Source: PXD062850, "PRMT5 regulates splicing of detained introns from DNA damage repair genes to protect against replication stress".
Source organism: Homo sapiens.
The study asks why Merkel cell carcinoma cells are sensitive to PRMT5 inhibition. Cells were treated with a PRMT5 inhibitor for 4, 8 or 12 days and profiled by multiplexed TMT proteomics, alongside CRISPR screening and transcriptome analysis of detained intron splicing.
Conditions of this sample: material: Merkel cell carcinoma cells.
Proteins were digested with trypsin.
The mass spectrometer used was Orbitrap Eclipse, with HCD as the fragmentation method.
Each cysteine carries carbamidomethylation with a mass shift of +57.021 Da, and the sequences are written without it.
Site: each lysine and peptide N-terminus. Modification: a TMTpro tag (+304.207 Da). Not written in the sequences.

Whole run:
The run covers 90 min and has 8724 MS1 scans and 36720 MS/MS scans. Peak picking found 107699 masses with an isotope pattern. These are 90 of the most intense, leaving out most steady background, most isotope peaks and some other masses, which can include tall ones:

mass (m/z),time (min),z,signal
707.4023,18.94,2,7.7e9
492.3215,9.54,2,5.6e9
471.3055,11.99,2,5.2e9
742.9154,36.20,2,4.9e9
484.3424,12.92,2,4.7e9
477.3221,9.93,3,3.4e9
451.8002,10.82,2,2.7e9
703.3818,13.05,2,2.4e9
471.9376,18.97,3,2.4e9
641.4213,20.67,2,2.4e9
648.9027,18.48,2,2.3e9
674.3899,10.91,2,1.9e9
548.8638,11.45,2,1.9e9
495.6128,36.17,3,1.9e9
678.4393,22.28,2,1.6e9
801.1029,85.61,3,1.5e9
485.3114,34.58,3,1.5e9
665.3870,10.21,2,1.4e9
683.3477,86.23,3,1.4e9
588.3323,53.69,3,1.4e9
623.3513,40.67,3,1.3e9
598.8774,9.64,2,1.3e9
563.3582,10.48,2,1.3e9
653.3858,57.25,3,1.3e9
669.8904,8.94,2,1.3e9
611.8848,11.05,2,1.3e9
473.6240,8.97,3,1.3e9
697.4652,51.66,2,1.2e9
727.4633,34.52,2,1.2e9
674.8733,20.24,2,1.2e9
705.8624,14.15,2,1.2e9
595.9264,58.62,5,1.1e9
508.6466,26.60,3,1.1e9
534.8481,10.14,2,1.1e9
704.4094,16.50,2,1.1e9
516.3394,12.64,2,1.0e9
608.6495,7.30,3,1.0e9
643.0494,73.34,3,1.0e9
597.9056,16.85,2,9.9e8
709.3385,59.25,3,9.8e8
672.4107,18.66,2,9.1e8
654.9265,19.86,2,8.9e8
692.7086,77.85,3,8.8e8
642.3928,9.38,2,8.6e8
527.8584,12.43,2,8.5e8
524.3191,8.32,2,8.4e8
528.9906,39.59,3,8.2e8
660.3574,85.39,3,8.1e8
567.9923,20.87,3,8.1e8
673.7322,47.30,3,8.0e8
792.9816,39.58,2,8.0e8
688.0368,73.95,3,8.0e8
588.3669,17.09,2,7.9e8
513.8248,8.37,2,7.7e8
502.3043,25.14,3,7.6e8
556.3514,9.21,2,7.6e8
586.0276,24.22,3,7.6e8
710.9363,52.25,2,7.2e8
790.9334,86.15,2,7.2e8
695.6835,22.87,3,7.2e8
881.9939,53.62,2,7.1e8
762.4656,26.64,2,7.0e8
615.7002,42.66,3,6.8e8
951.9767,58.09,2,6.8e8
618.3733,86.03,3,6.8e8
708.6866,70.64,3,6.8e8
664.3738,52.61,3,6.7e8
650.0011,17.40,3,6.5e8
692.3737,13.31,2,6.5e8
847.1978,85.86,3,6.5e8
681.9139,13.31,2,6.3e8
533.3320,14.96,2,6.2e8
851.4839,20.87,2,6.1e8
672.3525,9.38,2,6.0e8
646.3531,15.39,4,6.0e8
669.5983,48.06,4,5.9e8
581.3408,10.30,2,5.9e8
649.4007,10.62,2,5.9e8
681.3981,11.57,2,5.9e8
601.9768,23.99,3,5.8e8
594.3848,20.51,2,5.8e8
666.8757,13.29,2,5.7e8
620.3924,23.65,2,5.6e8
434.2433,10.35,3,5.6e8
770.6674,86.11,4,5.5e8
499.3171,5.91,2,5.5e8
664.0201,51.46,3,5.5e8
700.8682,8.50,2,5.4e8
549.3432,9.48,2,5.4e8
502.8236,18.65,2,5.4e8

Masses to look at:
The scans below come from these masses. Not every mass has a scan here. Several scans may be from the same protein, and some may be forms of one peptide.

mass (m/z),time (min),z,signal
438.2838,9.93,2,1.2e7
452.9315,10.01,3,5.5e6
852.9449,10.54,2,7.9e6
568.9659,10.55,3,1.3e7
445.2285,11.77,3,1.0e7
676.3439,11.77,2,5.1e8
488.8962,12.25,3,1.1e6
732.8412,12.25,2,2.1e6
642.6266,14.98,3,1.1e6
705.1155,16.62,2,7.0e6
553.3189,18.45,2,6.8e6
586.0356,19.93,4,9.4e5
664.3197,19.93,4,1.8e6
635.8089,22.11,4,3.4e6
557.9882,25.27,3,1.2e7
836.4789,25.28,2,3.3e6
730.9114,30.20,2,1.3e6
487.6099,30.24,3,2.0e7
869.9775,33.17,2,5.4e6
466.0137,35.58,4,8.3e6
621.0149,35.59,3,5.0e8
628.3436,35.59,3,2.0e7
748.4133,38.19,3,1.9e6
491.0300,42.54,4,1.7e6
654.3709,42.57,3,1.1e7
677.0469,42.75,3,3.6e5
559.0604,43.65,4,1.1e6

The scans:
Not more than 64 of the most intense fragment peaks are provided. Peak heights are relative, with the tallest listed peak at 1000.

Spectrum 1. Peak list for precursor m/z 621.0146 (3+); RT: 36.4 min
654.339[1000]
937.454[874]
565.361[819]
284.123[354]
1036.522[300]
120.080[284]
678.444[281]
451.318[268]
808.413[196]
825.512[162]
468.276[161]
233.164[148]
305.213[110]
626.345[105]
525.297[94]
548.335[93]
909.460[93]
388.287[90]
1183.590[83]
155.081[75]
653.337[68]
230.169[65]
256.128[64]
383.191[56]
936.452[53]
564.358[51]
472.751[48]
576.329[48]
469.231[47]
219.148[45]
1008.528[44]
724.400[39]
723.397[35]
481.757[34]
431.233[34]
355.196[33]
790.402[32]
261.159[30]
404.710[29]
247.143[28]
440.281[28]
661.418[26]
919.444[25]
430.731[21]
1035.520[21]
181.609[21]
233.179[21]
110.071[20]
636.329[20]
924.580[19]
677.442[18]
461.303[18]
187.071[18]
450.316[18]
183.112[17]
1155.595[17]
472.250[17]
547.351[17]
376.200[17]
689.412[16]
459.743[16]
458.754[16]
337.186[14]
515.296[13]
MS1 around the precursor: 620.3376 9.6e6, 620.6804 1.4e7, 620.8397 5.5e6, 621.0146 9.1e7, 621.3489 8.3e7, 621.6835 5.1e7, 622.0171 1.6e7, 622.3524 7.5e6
Likeliest peptide: YGEPGEVFINK [99%]
Source protein: Splicing factor, proline- and glutamine-rich (SFPQ, P23246)
Identified fragments:
| m/z | ion |
|---|---|
| 120.080 | F immonium |
| 155.081 | int PG |
| 187.071 | int GE |
| 219.148 | int VF-CO |
| 233.164 | int FI-CO |
| 247.143 | int VF |
| 261.159 | int FI |
| 284.123 | int GEP |
| 305.213 | intact tag |
| 383.191 | int PGEV |
| 440.281 | a1+ |
| 451.318 | y1+ |
| 468.276 | b1+ |
| 525.297 | b2+ |
| 547.351 | y2-H2O+ |
| 548.335 | y2-NH3+ |
| 565.361 | y2+ |
| 626.345 | a3+ |
| 636.329 | b3-H2O+ |
| 654.339 | b3+ |
| 661.418 | y3-NH3+ |
| 678.444 | y3+ |
| 790.402 | b5-H2O+ |
| 808.413 | b5+ |
| 825.512 | y4+ |
| 909.460 | a6+ |
| 919.444 | b6-H2O+ |
| 924.580 | y5+ |
| 937.454 | b6+ |
| 1008.528 | a7+ |
| 1036.522 | b7+ |
| 1155.595 | a8+ |
| 1183.590 | b8+ |

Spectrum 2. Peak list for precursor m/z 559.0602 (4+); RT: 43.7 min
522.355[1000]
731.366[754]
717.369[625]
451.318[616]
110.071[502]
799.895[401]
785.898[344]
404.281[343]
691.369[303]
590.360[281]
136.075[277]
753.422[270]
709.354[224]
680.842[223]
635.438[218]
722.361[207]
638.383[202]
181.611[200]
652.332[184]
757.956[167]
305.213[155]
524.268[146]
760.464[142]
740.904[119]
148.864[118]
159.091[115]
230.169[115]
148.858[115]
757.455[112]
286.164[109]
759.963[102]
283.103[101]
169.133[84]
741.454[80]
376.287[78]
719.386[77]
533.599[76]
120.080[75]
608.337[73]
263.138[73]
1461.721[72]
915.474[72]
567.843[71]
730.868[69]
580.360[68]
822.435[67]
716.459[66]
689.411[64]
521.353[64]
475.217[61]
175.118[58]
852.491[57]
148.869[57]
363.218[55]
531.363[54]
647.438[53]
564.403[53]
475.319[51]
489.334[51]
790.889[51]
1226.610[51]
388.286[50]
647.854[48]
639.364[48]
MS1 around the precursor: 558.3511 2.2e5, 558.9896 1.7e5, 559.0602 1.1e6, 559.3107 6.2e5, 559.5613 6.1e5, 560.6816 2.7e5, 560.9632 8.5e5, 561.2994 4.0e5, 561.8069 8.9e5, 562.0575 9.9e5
Likeliest peptide: VWYVSNIDGTHIAK with a sodium ion in place of a proton (+21.982 Da) (unlocalised) [90%]
Source protein: Glucose-6-phosphate isomerase (GPI, P06744)
Identified fragments:
| m/z | ion |
|---|---|
| 110.071 | H immonium |
| 136.075 | Y immonium |
| 159.091 | W immonium |
| 263.138 | int YV |
| 305.213 | intact tag |
| 376.287 | a1+ |
| 404.281 | b1+ |
| 451.318 | y1+ |
| 522.355 | y2+ |
| 590.360 | b2+ |
| 635.438 | y3+ |
| 647.854 | y9++ |
| 691.369 | y10++ |
| 740.904 | y11++ |
| 753.422 | b3+ |
| 790.889 | b11-H2O++ |
| 799.895 | b11++ |
| 822.435 | y12++ |
| 852.491 | b4+ |
| 915.474 | y13++ |
| 1461.721 | b10+ |

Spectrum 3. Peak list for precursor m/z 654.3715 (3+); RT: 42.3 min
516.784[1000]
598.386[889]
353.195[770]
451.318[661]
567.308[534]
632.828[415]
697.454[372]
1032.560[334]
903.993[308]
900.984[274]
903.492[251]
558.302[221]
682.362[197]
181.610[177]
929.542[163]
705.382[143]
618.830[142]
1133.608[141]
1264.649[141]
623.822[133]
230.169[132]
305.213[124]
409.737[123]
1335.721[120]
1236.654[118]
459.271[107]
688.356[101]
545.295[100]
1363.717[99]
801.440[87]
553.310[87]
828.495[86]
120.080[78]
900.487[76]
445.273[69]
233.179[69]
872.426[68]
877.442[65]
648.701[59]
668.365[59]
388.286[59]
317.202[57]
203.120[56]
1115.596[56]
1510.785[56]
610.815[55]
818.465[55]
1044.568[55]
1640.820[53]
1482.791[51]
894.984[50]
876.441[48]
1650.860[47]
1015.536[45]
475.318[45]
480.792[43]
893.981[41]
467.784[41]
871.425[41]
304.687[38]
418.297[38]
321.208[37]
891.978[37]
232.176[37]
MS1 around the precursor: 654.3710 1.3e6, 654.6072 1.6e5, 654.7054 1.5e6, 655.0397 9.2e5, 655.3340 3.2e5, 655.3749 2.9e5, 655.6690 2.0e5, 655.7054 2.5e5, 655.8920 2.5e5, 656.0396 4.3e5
Likeliest peptide: REDIVDTMVFK [99%]
Source protein: Ataxin-2-like protein (ATXN2L, Q8WWM7)
Identified fragments:
| m/z | ion |
|---|---|
| 120.080 | F immonium |
| 305.213 | intact tag |
| 353.195 | b3++ |
| 409.737 | b4++ |
| 451.318 | y1+ |
| 459.271 | b5++ |
| 516.784 | b6++ |
| 558.302 | b7-H2O++ |
| 567.308 | b7++ |
| 598.386 | y2+ |
| 623.822 | b8-H2O++ |
| 632.828 | b8++ |
| 648.701 | parent-NH3+++ |
| 682.362 | b9++ |
| 688.356 | b3-NH3+ |
| 697.454 | y3+ |
| 705.382 | b3+ |
| 801.440 | b4-NH3+ |
| 818.465 | b4+ |
| 828.495 | y4+ |
| 929.542 | y5+ |
| 1015.536 | b6-NH3+ |
| 1032.560 | b6+ |
| 1044.568 | y6+ |
| 1115.596 | b7-H2O+ |
| 1133.608 | b7+ |
| 1236.654 | a8+ |
| 1264.649 | b8+ |
| 1335.721 | a9+ |
| 1363.717 | b9+ |
| 1482.791 | y10-H2O+ |
| 1510.785 | b10+ |

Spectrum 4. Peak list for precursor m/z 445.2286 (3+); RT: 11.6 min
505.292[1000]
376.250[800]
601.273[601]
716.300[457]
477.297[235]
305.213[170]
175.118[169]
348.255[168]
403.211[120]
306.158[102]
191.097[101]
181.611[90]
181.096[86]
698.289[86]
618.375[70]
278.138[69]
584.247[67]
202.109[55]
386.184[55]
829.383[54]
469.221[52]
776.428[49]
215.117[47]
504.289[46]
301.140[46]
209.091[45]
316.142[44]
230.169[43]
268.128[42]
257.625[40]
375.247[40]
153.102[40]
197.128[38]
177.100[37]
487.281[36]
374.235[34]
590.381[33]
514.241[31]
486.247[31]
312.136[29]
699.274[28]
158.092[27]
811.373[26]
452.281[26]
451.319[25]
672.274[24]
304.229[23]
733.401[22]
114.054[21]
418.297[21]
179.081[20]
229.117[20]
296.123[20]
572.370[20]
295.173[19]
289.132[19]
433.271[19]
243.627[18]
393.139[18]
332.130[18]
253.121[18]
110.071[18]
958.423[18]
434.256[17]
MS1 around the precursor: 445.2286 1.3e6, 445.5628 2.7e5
Likeliest peptide: AELDDT[Dehydrated]PMR [90%]
Source protein: Splicing factor, proline- and glutamine-rich (SFPQ, P23246)
Identified fragments:
| m/z | ion |
|---|---|
| 153.102 | int T[Dehydrated]P-CO |
| 158.092 | y1-NH3+ |
| 175.118 | y1+ |
| 181.096 | int T[Dehydrated]P |
| 202.109 | y3++ |
| 229.117 | int LD |
| 243.627 | y4++ |
| 289.132 | y2-NH3+ |
| 296.123 | int DT[Dehydrated]P |
| 301.140 | y5++ |
| 305.213 | intact tag |
| 306.158 | y2+ |
| 312.136 | int T[Dehydrated]PM |
| 348.255 | a1+ |
| 376.250 | b1+ |
| 386.184 | y3-NH3+ |
| 403.211 | y3+ |
| 469.221 | y4-NH3+ |
| 477.297 | a2+ |
| 486.247 | y4+ |
| 487.281 | b2-H2O+ |
| 505.292 | b2+ |
| 584.247 | y5-NH3+ |
| 590.381 | a3+ |
| 601.273 | y5+ |
| 618.375 | b3+ |
| 698.289 | y6-H2O+ |
| 699.274 | y6-NH3+ |
| 716.300 | y6+ |
| 733.401 | b4+ |
| 811.373 | y7-H2O+ |
| 829.383 | y7+ |
| 958.423 | y8+ |

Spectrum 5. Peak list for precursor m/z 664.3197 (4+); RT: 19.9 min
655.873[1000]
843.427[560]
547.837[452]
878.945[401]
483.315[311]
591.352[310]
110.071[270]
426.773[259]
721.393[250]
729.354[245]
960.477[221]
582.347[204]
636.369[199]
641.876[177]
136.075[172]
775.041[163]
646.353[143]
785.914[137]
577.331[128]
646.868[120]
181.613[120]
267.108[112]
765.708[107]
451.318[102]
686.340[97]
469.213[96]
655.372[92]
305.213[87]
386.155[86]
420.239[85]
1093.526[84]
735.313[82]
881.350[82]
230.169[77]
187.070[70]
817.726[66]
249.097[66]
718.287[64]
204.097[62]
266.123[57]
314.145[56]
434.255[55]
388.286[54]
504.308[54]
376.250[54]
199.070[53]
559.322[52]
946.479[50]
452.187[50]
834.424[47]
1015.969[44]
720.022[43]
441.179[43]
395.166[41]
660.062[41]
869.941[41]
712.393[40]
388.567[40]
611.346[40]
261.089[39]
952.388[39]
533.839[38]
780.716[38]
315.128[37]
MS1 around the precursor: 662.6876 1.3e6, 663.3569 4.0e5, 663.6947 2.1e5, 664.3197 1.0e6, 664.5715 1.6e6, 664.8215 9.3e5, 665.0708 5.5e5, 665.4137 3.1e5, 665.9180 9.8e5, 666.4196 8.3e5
Likeliest peptide: DKLESEMEDAYHEHQAN [99%]
Source protein: Splicing factor, proline- and glutamine-rich (SFPQ, P23246)
Identified fragments:
| m/z | ion |
|---|---|
| 110.071 | H immonium |
| 136.075 | Y immonium |
| 187.070 | y2-NH3+ |
| 204.097 | y2+ |
| 249.097 | int HE-H2O |
| 261.089 | int EM |
| 266.123 | int HQ |
| 267.108 | int HE |
| 305.213 | intact tag |
| 314.145 | y3-H2O+ |
| 315.128 | y3-NH3+ |
| 395.166 | int EHQ |
| 420.239 | b1+ |
| 426.773 | b2++ |
| 441.179 | y7-NH3++ |
| 452.187 | y4-NH3+ |
| 469.213 | y4+ |
| 483.315 | b3++ |
| 547.837 | b4++ |
| 582.347 | b5-H2O++ |
| 591.352 | b5++ |
| 646.868 | b6-H2O++ |
| 655.873 | b6++ |
| 660.062 | parent-NH3++++ |
| 686.340 | b12+++ |
| 712.393 | b7-H2O++ |
| 718.287 | y6-NH3+ |
| 721.393 | b7++ |
| 729.354 | b13+++ |
| 735.313 | y6+ |
| 775.041 | b14+++ |
| 785.914 | b8++ |
| 817.726 | b15+++ |
| 834.424 | b9-H2O++ |
| 843.427 | b9++ |
| 869.941 | b10-H2O++ |
| 878.945 | b10++ |
| 881.350 | y7-NH3+ |
| 952.388 | y8-NH3+ |
| 960.477 | b11++ |
| 1093.526 | b13++ |

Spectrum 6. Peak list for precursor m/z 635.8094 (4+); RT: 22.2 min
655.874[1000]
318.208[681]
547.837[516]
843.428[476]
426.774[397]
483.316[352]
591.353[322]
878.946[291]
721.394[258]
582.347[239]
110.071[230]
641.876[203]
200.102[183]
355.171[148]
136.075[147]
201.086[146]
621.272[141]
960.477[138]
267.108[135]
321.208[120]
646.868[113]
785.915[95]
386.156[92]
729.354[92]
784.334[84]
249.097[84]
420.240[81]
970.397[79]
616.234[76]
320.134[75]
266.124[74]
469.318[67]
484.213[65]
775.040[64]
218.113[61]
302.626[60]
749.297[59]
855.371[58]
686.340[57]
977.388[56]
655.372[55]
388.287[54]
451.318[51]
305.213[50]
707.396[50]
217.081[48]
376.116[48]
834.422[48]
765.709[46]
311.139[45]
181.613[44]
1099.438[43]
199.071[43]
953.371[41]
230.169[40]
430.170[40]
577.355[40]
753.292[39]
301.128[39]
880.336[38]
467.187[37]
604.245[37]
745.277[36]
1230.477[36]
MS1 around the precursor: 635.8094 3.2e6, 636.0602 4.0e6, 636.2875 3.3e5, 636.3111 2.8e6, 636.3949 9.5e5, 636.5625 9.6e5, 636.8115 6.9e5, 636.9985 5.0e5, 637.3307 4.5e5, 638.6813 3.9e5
Compared with scan 5, the neutral mass is about 114.04 Da lighter. Shared peaks include that scan's b7++, b8++, b9++, b10++, b11++, b12+++, b13+++ and b14+++. Shifted by that mass: that scan's y4+ to 355.171 (y3+ here), y6+ to 621.272 (y5+ here).
Likeliest peptide: DKLESEMEDAYHEHQA [99%]
Source protein: Splicing factor, proline- and glutamine-rich (SFPQ, P23246)
Identified fragments:
| m/z | ion |
|---|---|
| 110.071 | H immonium |
| 136.075 | Y immonium |
| 199.071 | int ES-H2O |
| 200.102 | y2-H2O+ |
| 201.086 | y2-NH3+ |
| 217.081 | int ES |
| 218.113 | y2+ |
| 249.097 | int HE-H2O |
| 266.124 | int HQ |
| 267.108 | int HE |
| 301.128 | int YH |
| 302.626 | y5-NH3++ |
| 305.213 | intact tag |
| 311.139 | y5++ |
| 355.171 | y3+ |
| 376.116 | int MED |
| 420.240 | b1+ |
| 426.774 | b2++ |
| 430.170 | int YHE |
| 467.187 | y4-NH3+ |
| 483.316 | b3++ |
| 484.213 | y4+ |
| 547.837 | b4++ |
| 582.347 | b5-H2O++ |
| 591.353 | b5++ |
| 604.245 | y5-NH3+ |
| 621.272 | y5+ |
| 646.868 | b6-H2O++ |
| 655.874 | b6++ |
| 686.340 | b12+++ |
| 721.394 | b7++ |
| 729.354 | b13+++ |
| 775.040 | b14+++ |
| 784.334 | y6+ |
| 785.915 | b8++ |
| 834.422 | b9-H2O++ |
| 843.428 | b9++ |
| 855.371 | y7+ |
| 878.946 | b10++ |
| 953.371 | y8-NH3+ |
| 960.477 | b11++ |
| 970.397 | y8+ |
| 1099.438 | y9+ |
| 1230.477 | y10+ |

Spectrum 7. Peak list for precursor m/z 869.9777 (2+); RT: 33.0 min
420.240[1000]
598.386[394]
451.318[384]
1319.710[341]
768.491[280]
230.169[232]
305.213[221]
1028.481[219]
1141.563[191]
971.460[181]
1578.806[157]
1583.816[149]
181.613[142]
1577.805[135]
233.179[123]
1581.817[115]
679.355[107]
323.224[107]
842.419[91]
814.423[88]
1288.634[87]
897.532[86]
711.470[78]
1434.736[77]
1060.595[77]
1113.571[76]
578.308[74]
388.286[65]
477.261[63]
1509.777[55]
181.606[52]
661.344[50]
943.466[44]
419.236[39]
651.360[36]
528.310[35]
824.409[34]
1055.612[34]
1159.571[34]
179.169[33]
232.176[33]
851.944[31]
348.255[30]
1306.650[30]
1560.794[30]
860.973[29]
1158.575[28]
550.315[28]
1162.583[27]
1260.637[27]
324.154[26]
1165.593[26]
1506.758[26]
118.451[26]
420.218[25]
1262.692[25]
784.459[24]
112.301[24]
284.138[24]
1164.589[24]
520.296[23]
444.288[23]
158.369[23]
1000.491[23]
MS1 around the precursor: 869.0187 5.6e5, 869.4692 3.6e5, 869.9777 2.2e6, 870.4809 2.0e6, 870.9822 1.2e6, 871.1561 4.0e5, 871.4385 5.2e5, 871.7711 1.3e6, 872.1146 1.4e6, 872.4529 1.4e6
Likeliest peptide: N[Deamidated]GTTYEGIFK [99%]
Source protein: Ataxin-2-like protein (ATXN2L, Q8WWM7)
Identified fragments:
| m/z | ion |
|---|---|
| 305.213 | intact tag |
| 420.240 | b1+ |
| 451.318 | y1+ |
| 477.261 | b2+ |
| 550.315 | a3+ |
| 578.308 | b3+ |
| 598.386 | y2+ |
| 651.360 | y9-H2O++ |
| 661.344 | b4-H2O+ |
| 679.355 | b4+ |
| 711.470 | y3+ |
| 768.491 | y4+ |
| 814.423 | a5+ |
| 824.409 | b5-H2O+ |
| 842.419 | b5+ |
| 860.973 | parent-H2O++ |
| 897.532 | y5+ |
| 943.466 | a6+ |
| 971.460 | b6+ |
| 1000.491 | a7+ |
| 1028.481 | b7+ |
| 1060.595 | y6+ |
| 1113.571 | a8+ |
| 1141.563 | b8+ |
| 1260.637 | a9+ |
| 1262.692 | y8+ |
| 1288.634 | b9+ |
| 1319.710 | y9+ |

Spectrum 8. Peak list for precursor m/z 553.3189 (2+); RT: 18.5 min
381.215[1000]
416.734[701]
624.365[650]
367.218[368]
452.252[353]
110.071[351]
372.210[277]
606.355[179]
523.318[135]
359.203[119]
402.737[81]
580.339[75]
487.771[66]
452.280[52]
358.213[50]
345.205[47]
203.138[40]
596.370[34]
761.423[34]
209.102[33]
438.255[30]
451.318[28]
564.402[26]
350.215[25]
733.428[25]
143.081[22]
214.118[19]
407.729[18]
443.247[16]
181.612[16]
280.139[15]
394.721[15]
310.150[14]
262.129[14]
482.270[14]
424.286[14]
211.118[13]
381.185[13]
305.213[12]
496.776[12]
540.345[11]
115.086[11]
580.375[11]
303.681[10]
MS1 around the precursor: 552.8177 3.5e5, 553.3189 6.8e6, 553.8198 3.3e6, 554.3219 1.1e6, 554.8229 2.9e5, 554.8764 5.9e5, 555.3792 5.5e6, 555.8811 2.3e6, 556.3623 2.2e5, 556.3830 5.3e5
Likeliest peptide: FATHAAAL [99%]
Source protein: Splicing factor, proline- and glutamine-rich (SFPQ, P23246)
Identified fragments:
| m/z | ion |
|---|---|
| 110.071 | H immonium |
| 115.086 | int AA-CO |
| 143.081 | int AA |
| 203.138 | y2+ |
| 209.102 | int HA |
| 214.118 | int AAA |
| 280.139 | int HAA |
| 305.213 | intact tag |
| 310.150 | int ATH |
| 372.210 | b4-H2O++ |
| 381.185 | int ATHA |
| 381.215 | b4++ |
| 407.729 | b5-H2O++ |
| 416.734 | b5++ |
| 424.286 | a1+ |
| 443.247 | b6-H2O++ |
| 452.252 | b6++ |
| 452.280 | b1+ |
| 482.270 | y5+ |
| 487.771 | b7++ |
| 523.318 | b2+ |
| 596.370 | a3+ |
| 606.355 | b3-H2O+ |
| 624.365 | b3+ |
| 733.428 | a4+ |
| 761.423 | b4+ |

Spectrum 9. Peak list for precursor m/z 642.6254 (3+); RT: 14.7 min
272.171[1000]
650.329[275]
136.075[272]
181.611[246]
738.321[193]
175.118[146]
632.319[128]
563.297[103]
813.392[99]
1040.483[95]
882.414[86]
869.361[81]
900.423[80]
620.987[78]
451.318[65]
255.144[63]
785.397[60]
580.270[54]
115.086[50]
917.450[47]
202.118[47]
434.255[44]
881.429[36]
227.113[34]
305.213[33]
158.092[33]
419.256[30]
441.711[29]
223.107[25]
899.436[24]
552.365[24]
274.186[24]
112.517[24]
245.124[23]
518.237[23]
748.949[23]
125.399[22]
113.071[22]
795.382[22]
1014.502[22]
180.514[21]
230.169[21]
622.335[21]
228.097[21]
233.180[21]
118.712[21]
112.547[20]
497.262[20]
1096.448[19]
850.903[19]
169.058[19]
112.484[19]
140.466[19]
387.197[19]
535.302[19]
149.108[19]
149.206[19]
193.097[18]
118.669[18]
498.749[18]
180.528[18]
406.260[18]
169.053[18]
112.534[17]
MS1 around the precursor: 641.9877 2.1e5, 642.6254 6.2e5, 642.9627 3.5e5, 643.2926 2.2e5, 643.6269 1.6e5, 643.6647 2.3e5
Likeliest peptide: EESYSRMGYMDPR at M+1 [90%]
Source protein: Splicing factor, proline- and glutamine-rich (SFPQ, P23246)
Identified fragments:
| m/z | ion |
|---|---|
| 136.075 | Y immonium |
| 158.092 | y1-NH3+ |
| 175.118 | y1+ |
| 255.144 | y2-NH3+ |
| 272.171 | y2+ |
| 305.213 | intact tag |
| 387.197 | y3+ |
| 406.260 | a1+ |
| 434.255 | b1+ |
| 518.237 | y4+ |
| 535.302 | a2+ |
| 563.297 | b2+ |
| 622.335 | a3+ |
| 632.319 | b3-H2O+ |
| 650.329 | b3+ |
| 738.321 | y6+ |
| 785.397 | a4+ |
| 795.382 | b4-H2O+ |
| 813.392 | b4+ |
| 869.361 | y7+ |
| 882.414 | b5-H2O+ |
| 900.423 | b5+ |

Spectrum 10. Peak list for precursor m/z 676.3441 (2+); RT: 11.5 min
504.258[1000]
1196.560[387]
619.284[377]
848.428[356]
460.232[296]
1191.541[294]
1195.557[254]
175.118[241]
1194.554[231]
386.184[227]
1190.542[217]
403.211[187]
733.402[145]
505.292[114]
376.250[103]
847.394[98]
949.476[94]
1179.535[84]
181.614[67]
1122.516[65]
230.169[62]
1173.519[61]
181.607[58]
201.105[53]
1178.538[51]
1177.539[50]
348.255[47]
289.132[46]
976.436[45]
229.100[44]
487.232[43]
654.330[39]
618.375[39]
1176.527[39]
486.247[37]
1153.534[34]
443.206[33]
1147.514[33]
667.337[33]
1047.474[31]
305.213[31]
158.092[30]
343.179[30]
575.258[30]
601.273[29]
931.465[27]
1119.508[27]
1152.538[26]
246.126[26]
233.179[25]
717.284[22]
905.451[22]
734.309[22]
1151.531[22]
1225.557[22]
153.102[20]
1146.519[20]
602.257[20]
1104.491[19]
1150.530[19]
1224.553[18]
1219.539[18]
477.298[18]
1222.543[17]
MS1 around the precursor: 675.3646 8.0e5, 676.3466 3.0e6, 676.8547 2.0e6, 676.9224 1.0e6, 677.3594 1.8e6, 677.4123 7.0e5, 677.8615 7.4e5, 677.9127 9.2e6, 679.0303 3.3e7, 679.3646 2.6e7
Compared with scan 4, this peptide measures about 18.01 Da heavier. Recurring here: that scan's b1+, b2+, b3+, b4+, y1+ and y3+. Shifted by that mass: scan 4's y4+ to 504.258, y5+ to 619.284, y6+ to 734.309, y7+ to 847.394, y8+ to 976.436.
Likeliest peptide: AELDDTPMR [99%]
Source protein: Splicing factor, proline- and glutamine-rich (SFPQ, P23246)
Identified fragments:
| m/z | ion |
|---|---|
| 158.092 | y1-NH3+ |
| 175.118 | y1+ |
| 201.105 | int PM-CO |
| 229.100 | int PM |
| 289.132 | y2-NH3+ |
| 305.213 | intact tag |
| 348.255 | a1+ |
| 376.250 | b1+ |
| 386.184 | y3-NH3+ |
| 403.211 | y3+ |
| 477.298 | a2+ |
| 486.247 | y4-H2O+ |
| 487.232 | y4-NH3+ |
| 504.258 | y4+ |
| 505.292 | b2+ |
| 601.273 | y5-H2O+ |
| 602.257 | y5-NH3+ |
| 618.375 | b3+ |
| 619.284 | y5+ |
| 667.337 | parent-H2O++ |
| 717.284 | y6-NH3+ |
| 733.402 | b4+ |
| 734.309 | y6+ |
| 847.394 | y7+ |
| 848.428 | b5+ |
| 931.465 | b6-H2O+ |
| 949.476 | b6+ |
| 976.436 | y8+ |

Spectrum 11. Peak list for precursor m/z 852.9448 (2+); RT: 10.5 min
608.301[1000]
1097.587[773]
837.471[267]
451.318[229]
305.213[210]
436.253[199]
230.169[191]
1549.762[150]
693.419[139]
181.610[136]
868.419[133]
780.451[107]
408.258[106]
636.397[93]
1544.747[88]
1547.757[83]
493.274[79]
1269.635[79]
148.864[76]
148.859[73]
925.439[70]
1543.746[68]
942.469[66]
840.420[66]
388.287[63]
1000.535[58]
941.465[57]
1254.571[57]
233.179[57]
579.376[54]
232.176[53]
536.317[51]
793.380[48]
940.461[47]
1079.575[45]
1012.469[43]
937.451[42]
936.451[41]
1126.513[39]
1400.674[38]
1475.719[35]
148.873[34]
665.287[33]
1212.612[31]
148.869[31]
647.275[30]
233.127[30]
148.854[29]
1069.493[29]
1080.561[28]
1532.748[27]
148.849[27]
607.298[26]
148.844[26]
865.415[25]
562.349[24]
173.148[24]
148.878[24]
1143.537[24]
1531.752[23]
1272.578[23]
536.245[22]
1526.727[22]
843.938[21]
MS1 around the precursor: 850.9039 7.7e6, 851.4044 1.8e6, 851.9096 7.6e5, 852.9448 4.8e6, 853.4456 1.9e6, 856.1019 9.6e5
Likeliest peptide: MGDPYGSGGQK [99%]
Source protein: Splicing factor, proline- and glutamine-rich (SFPQ, P23246)
Identified fragments:
| m/z | ion |
|---|---|
| 305.213 | intact tag |
| 408.258 | a1+ |
| 436.253 | b1+ |
| 451.318 | y1+ |
| 493.274 | b2+ |
| 562.349 | y2-NH3+ |
| 579.376 | y2+ |
| 608.301 | b3+ |
| 636.397 | y3+ |
| 693.419 | y4+ |
| 780.451 | y5+ |
| 837.471 | y6+ |
| 840.420 | a5+ |
| 843.938 | parent-H2O++ |
| 868.419 | b5+ |
| 925.439 | b6+ |
| 1000.535 | y7+ |
| 1012.469 | b7+ |
| 1069.493 | b8+ |
| 1079.575 | y8-H2O+ |
| 1080.561 | y8-NH3+ |
| 1097.587 | y8+ |
| 1126.513 | b9+ |
| 1212.612 | y9+ |
| 1254.571 | b10+ |
| 1269.635 | y10+ |

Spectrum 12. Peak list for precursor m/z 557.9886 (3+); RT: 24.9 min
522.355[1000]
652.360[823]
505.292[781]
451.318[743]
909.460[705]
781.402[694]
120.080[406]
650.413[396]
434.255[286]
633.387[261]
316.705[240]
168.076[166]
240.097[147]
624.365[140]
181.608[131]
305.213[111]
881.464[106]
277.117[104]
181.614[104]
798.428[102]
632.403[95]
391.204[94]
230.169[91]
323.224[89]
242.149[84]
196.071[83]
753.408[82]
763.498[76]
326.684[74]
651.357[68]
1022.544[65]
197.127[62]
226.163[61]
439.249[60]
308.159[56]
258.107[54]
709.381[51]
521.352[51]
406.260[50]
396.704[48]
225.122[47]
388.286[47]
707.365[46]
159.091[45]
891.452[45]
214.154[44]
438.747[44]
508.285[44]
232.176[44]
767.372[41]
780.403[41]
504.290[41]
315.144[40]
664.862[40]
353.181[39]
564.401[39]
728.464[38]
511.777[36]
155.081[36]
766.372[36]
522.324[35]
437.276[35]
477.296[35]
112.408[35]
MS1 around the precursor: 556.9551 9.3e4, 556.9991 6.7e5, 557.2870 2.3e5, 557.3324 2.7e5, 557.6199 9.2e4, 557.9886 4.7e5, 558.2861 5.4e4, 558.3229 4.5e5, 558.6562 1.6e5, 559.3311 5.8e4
Likeliest peptide: EAFEQLQAK [99%]
Source protein: Outer kinetochore KNL1 complex subunit ZWINT (ZWINT, O95229)
Identified fragments:
| m/z | ion |
|---|---|
| 120.080 | F immonium |
| 214.154 | int QL-CO |
| 226.163 | y1++ |
| 240.097 | int EQ-H2O |
| 242.149 | int QL |
| 258.107 | int EQ |
| 277.117 | int FE |
| 305.213 | intact tag |
| 406.260 | a1+ |
| 434.255 | b1+ |
| 451.318 | y1+ |
| 477.296 | a2+ |
| 505.292 | b2+ |
| 522.355 | y2+ |
| 624.365 | a3+ |
| 632.403 | y3-H2O+ |
| 633.387 | y3-NH3+ |
| 650.413 | y3+ |
| 652.360 | b3+ |
| 753.408 | a4+ |
| 763.498 | y4+ |
| 781.402 | b4+ |
| 881.464 | a5+ |
| 891.452 | b5-H2O+ |
| 909.460 | b5+ |
| 1022.544 | b6+ |

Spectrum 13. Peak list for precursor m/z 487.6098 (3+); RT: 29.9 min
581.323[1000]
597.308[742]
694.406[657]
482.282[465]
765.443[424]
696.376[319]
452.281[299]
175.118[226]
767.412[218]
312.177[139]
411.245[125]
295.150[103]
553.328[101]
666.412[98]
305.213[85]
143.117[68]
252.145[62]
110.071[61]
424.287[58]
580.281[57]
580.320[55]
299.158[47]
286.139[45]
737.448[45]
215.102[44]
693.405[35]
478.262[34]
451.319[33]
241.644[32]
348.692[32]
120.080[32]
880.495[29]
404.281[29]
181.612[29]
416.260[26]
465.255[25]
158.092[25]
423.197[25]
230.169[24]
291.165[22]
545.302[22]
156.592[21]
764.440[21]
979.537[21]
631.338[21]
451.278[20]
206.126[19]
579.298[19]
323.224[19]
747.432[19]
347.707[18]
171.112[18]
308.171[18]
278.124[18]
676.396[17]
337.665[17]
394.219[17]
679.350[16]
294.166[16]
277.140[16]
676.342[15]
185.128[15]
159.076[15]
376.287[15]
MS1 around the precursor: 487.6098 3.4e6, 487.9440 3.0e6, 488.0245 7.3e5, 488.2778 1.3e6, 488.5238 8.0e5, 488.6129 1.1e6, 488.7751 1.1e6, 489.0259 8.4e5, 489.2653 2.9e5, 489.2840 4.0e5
Likeliest peptide: FELAVDAVHR [99%]
Source protein: Ataxin-2-like protein (ATXN2L, Q8WWM7)
Identified fragments:
| m/z | ion |
|---|---|
| 110.071 | H immonium |
| 120.080 | F immonium |
| 143.117 | int AV-CO |
| 156.592 | y2++ |
| 158.092 | y1-NH3+ |
| 171.112 | int AV |
| 175.118 | y1+ |
| 185.128 | int LA |
| 206.126 | y3++ |
| 215.102 | int VD |
| 241.644 | y4++ |
| 286.139 | int AVD |
| 294.166 | y2-H2O+ |
| 295.150 | y2-NH3+ |
| 299.158 | y5++ |
| 305.213 | intact tag |
| 308.171 | int AVH |
| 312.177 | y2+ |
| 348.692 | y6++ |
| 394.219 | y3-NH3+ |
| 411.245 | y3+ |
| 423.197 | int DAVH |
| 424.287 | a1+ |
| 452.281 | b1+ |
| 465.255 | y4-NH3+ |
| 482.282 | y4+ |
| 553.328 | a2+ |
| 579.298 | y5-H2O+ |
| 580.281 | y5-NH3+ |
| 581.323 | b2+ |
| 597.308 | y5+ |
| 666.412 | a3+ |
| 676.396 | b3-H2O+ |
| 679.350 | y6-NH3+ |
| 694.406 | b3+ |
| 696.376 | y6+ |
| 737.448 | a4+ |
| 747.432 | b4-H2O+ |
| 765.443 | b4+ |
| 767.412 | y7+ |
| 880.495 | y8+ |
| 979.537 | b6+ |

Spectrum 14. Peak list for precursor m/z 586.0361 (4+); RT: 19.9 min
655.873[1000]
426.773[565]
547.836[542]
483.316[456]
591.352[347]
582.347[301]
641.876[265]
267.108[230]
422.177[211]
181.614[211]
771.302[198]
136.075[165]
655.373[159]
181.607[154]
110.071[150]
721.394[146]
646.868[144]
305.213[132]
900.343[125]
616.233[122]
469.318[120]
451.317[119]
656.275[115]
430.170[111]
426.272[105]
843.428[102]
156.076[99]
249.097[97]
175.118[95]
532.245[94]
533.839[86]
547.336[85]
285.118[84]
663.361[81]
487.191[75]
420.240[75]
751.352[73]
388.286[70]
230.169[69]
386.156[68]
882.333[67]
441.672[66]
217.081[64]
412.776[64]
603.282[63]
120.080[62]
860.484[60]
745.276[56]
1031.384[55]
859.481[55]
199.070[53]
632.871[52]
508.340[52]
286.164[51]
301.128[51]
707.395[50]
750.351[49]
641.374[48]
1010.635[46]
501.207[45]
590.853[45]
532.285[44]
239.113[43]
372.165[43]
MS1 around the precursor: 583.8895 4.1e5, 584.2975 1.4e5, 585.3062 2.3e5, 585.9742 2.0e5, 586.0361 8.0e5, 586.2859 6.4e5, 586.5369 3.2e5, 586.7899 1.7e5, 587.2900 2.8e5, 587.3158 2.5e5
Against scan 6, this peptide measures about 199.09 Da lighter. The peaks in common include that scan's b1+, b2++, b3++, b4++, b5++, b6++, b7++ and b9++. Shifted by that mass: that scan's y3+ to 156.076 (y1+ here), y4+ to 285.118 (y2+ here), y5+ to 422.177 (y3+ here), y7+ to 656.275 (y5+ here), y8+ to 771.302 (y6+ here).
Likeliest peptide: DKLESEMEDAYHEH [99%]
Source protein: Splicing factor, proline- and glutamine-rich (SFPQ, P23246)
Identified fragments:
| m/z | ion |
|---|---|
| 110.071 | H immonium |
| 136.075 | Y immonium |
| 156.076 | y1+ |
| 199.070 | int ES-H2O |
| 217.081 | int ES |
| 267.108 | y2-H2O+ |
| 285.118 | y2+ |
| 301.128 | int YH |
| 305.213 | intact tag |
| 372.165 | int AYH |
| 386.156 | y6++ |
| 420.240 | b1+ |
| 422.177 | y3+ |
| 426.773 | b2++ |
| 430.170 | int YHE |
| 441.672 | y7-H2O++ |
| 483.316 | b3++ |
| 487.191 | int DAYH |
| 501.207 | int AYHE |
| 547.836 | b4++ |
| 582.347 | b5-H2O++ |
| 591.352 | b5++ |
| 646.868 | b6-H2O++ |
| 655.873 | b6++ |
| 656.275 | y5+ |
| 721.394 | b7++ |
| 771.302 | y6+ |
| 843.428 | b9++ |
| 882.333 | y7-H2O+ |
| 900.343 | y7+ |
| 1031.384 | y8+ |

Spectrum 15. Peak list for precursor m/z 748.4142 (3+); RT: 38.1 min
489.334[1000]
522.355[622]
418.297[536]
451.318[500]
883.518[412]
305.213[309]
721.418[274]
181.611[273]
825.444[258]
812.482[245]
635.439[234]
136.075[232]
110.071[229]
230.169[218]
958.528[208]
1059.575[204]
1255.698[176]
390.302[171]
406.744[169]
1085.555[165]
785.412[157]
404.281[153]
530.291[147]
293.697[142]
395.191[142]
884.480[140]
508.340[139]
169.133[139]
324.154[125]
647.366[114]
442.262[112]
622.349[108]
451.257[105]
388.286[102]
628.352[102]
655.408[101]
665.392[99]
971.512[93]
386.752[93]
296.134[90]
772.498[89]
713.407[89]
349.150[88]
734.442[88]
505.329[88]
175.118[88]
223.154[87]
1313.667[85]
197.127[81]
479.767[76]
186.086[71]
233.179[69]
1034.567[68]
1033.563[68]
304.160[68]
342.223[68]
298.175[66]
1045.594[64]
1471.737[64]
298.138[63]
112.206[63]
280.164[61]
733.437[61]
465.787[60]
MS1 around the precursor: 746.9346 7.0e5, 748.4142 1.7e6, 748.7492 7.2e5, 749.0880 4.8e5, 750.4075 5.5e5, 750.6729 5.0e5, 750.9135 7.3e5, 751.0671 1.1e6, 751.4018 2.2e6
Compared with scan 2, this peptide measures about 10.01 Da heavier. Shared peaks include scan 2's b1+, y1+, y2+ and y3+. Moved by the same mass: that scan's b10+ to 1471.737.
Likeliest peptide: VW[Dioxidation]YVSNIDGTHIAK [90%]
Source protein: Glucose-6-phosphate isomerase (GPI, P06744)
Identified fragments:
| m/z | ion |
|---|---|
| 110.071 | H immonium |
| 136.075 | Y immonium |
| 296.134 | int GTH |
| 305.213 | intact tag |
| 386.752 | y4++ |
| 404.281 | b1+ |
| 451.318 | y1+ |
| 465.787 | y6++ |
| 505.329 | y2-NH3+ |
| 522.355 | y2+ |
| 622.349 | b2+ |
| 628.352 | y9-NH3++ |
| 635.439 | y3+ |
| 772.498 | y4+ |
| 785.412 | b3+ |
| 884.480 | b4+ |
| 971.512 | b5+ |
| 1045.594 | y7+ |
| 1085.555 | b6+ |
| 1255.698 | y9-NH3+ |
| 1313.667 | b8+ |
| 1471.737 | b10+ |

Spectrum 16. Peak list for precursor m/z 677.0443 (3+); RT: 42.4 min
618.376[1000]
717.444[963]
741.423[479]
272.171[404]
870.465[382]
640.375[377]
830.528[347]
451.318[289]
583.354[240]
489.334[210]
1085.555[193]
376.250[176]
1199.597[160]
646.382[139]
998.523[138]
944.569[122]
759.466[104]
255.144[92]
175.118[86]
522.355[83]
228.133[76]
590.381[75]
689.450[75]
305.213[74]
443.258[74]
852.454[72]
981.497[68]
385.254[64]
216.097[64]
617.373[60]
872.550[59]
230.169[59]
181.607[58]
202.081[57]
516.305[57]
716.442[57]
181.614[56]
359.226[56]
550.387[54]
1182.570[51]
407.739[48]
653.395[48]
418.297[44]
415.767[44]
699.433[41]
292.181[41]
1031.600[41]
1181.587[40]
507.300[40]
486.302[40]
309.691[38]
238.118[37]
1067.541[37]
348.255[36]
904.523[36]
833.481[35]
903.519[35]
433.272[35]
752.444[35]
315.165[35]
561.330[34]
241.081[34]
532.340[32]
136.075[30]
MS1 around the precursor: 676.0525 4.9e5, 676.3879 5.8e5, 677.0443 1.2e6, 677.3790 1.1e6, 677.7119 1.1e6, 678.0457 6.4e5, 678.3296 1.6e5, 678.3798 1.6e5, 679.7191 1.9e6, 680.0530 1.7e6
Likeliest peptide: ANLRANSQVEALPDAR [40%]
Source protein: Armadillo repeat-containing X-linked protein 4 (ARMCX4, Q5H9R4), if the peptide is right
Identified fragments:
| m/z | ion |
|---|---|
| 175.118 | y1+ |
| 305.213 | intact tag |
| 315.165 | int SQV |
| 348.255 | a1+ |
| 376.250 | b1+ |
| 415.767 | b5++ |
| 507.300 | b7-H2O++ |
| 516.305 | b7++ |
| 759.466 | b4+ |
| 830.528 | b5+ |
| 852.454 | y8-H2O+ |
| 870.465 | y8+ |
| 944.569 | b6+ |
| 981.497 | y9-NH3+ |
| 998.523 | y9+ |
| 1031.600 | b7+ |
| 1067.541 | y10-H2O+ |
| 1085.555 | y10+ |
| 1181.587 | y11-H2O+ |
| 1182.570 | y11-NH3+ |
| 1199.597 | y11+ |

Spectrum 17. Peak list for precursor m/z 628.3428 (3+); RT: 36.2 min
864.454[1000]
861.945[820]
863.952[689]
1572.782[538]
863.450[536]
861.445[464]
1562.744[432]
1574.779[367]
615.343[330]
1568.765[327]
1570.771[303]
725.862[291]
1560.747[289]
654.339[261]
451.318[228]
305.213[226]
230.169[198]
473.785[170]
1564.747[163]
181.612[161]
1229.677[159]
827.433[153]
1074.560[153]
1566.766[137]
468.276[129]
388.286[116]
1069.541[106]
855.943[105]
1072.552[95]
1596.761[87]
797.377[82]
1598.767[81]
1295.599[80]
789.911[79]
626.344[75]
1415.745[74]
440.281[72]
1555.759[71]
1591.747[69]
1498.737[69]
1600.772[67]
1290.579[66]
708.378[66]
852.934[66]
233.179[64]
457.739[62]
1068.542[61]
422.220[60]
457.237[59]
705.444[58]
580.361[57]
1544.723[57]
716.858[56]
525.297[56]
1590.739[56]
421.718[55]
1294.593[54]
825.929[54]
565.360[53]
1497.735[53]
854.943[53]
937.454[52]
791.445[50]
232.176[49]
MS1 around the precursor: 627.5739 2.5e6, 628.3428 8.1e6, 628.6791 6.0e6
Likeliest peptide: unassigned

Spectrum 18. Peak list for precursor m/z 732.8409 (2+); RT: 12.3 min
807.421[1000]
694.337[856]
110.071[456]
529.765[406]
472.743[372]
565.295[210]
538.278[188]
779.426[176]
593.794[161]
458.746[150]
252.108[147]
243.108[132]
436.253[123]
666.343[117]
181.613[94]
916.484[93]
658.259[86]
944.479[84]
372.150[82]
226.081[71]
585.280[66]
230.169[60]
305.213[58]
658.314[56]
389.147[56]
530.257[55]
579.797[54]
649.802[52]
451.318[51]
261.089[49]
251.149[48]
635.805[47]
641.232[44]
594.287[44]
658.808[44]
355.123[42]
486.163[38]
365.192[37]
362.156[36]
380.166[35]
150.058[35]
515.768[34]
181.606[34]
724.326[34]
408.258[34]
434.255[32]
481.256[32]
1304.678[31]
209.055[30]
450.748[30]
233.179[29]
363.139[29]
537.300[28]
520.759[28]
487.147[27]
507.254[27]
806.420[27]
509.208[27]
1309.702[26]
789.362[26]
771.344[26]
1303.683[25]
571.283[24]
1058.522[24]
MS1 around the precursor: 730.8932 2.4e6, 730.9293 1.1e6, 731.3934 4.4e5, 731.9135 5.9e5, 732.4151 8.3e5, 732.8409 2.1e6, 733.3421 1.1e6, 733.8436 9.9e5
Likeliest peptide: MEELHNQEM [99%]
Source protein: Splicing factor, proline- and glutamine-rich (SFPQ, P23246)
Identified fragments:
| m/z | ion |
|---|---|
| 110.071 | H immonium |
| 150.058 | y1+ |
| 243.108 | int NQ |
| 251.149 | int LH |
| 252.108 | int HN |
| 261.089 | y2-H2O+ |
| 305.213 | intact tag |
| 365.192 | int LHN |
| 372.150 | int NQE |
| 380.166 | int HNQ |
| 389.147 | y3-H2O+ |
| 408.258 | a1+ |
| 436.253 | b1+ |
| 472.743 | b5++ |
| 509.208 | int HNQE |
| 520.759 | b6-H2O++ |
| 529.765 | b6++ |
| 537.300 | a2+ |
| 565.295 | b2+ |
| 585.280 | b7-NH3++ |
| 593.794 | b7++ |
| 641.232 | y5-NH3+ |
| 649.802 | b8-NH3++ |
| 658.259 | y5+ |
| 658.314 | b8++ |
| 666.343 | a3+ |
| 694.337 | b3+ |
| 724.326 | parent-NH3++ |
| 771.344 | y6+ |
| 779.426 | a4+ |
| 807.421 | b4+ |
| 916.484 | a5+ |
| 944.479 | b5+ |
| 1058.522 | b6+ |

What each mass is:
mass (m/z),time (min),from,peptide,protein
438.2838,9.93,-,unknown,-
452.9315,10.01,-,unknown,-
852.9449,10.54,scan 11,MGDPYGSGGQK,SFPQ
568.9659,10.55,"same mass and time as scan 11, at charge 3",MGDPYGSGGQK,SFPQ
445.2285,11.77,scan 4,AELDDT[Dehydrated]PMR,SFPQ
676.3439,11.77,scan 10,AELDDTPMR,SFPQ
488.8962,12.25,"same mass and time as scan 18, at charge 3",MEELHNQEM,SFPQ
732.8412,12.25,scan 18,MEELHNQEM,SFPQ
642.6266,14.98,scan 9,EESYSRMGYMDPR at M+1,SFPQ
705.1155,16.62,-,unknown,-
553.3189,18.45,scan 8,FATHAAAL,SFPQ
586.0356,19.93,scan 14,DKLESEMEDAYHEH,SFPQ
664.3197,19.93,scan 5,DKLESEMEDAYHEHQAN,SFPQ
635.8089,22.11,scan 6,DKLESEMEDAYHEHQA,SFPQ
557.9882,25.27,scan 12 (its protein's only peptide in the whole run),EAFEQLQAK,ZWINT (rests on one peptide)
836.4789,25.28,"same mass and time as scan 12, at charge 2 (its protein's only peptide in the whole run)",EAFEQLQAK,ZWINT (rests on one peptide)
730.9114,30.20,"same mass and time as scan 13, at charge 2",FELAVDAVHR,ATXN2L
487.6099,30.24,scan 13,FELAVDAVHR,ATXN2L
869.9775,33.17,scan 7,N[Deamidated]GTTYEGIFK,ATXN2L
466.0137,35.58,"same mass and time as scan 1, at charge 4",YGEPGEVFINK,SFPQ
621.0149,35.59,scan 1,YGEPGEVFINK,SFPQ
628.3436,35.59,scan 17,unknown,-
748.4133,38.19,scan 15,VW[Dioxidation]YVSNIDGTHIAK,GPI
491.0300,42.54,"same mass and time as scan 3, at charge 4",REDIVDTMVFK,ATXN2L
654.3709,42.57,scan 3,REDIVDTMVFK,ATXN2L
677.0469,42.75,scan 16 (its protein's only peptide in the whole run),ANLRANSQVEALPDAR (only a guess),"ARMCX4, if the peptide is right (rests on one peptide)"
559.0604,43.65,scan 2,VWYVSNIDGTHIAK with a sodium ion in place of a proton (+21.982 Da) (unlocalised),GPI

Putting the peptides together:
- Scans 1, 4, 5, 6, 8, 9, 10, 11, 14 and 18: 9 peptides of Splicing factor, proline- and glutamine-rich (SFPQ, P23246). These scans cover residues 320-330, 350-358, 366-373, 517-533, 549-557, 594-606 and 620-630 of its 707 residues.
- Scans 3, 7 and 13: 3 peptides of Ataxin-2-like protein (ATXN2L, Q8WWM7). These scans cover residues 141-150, 156-165 and 176-186 of its 1075 residues.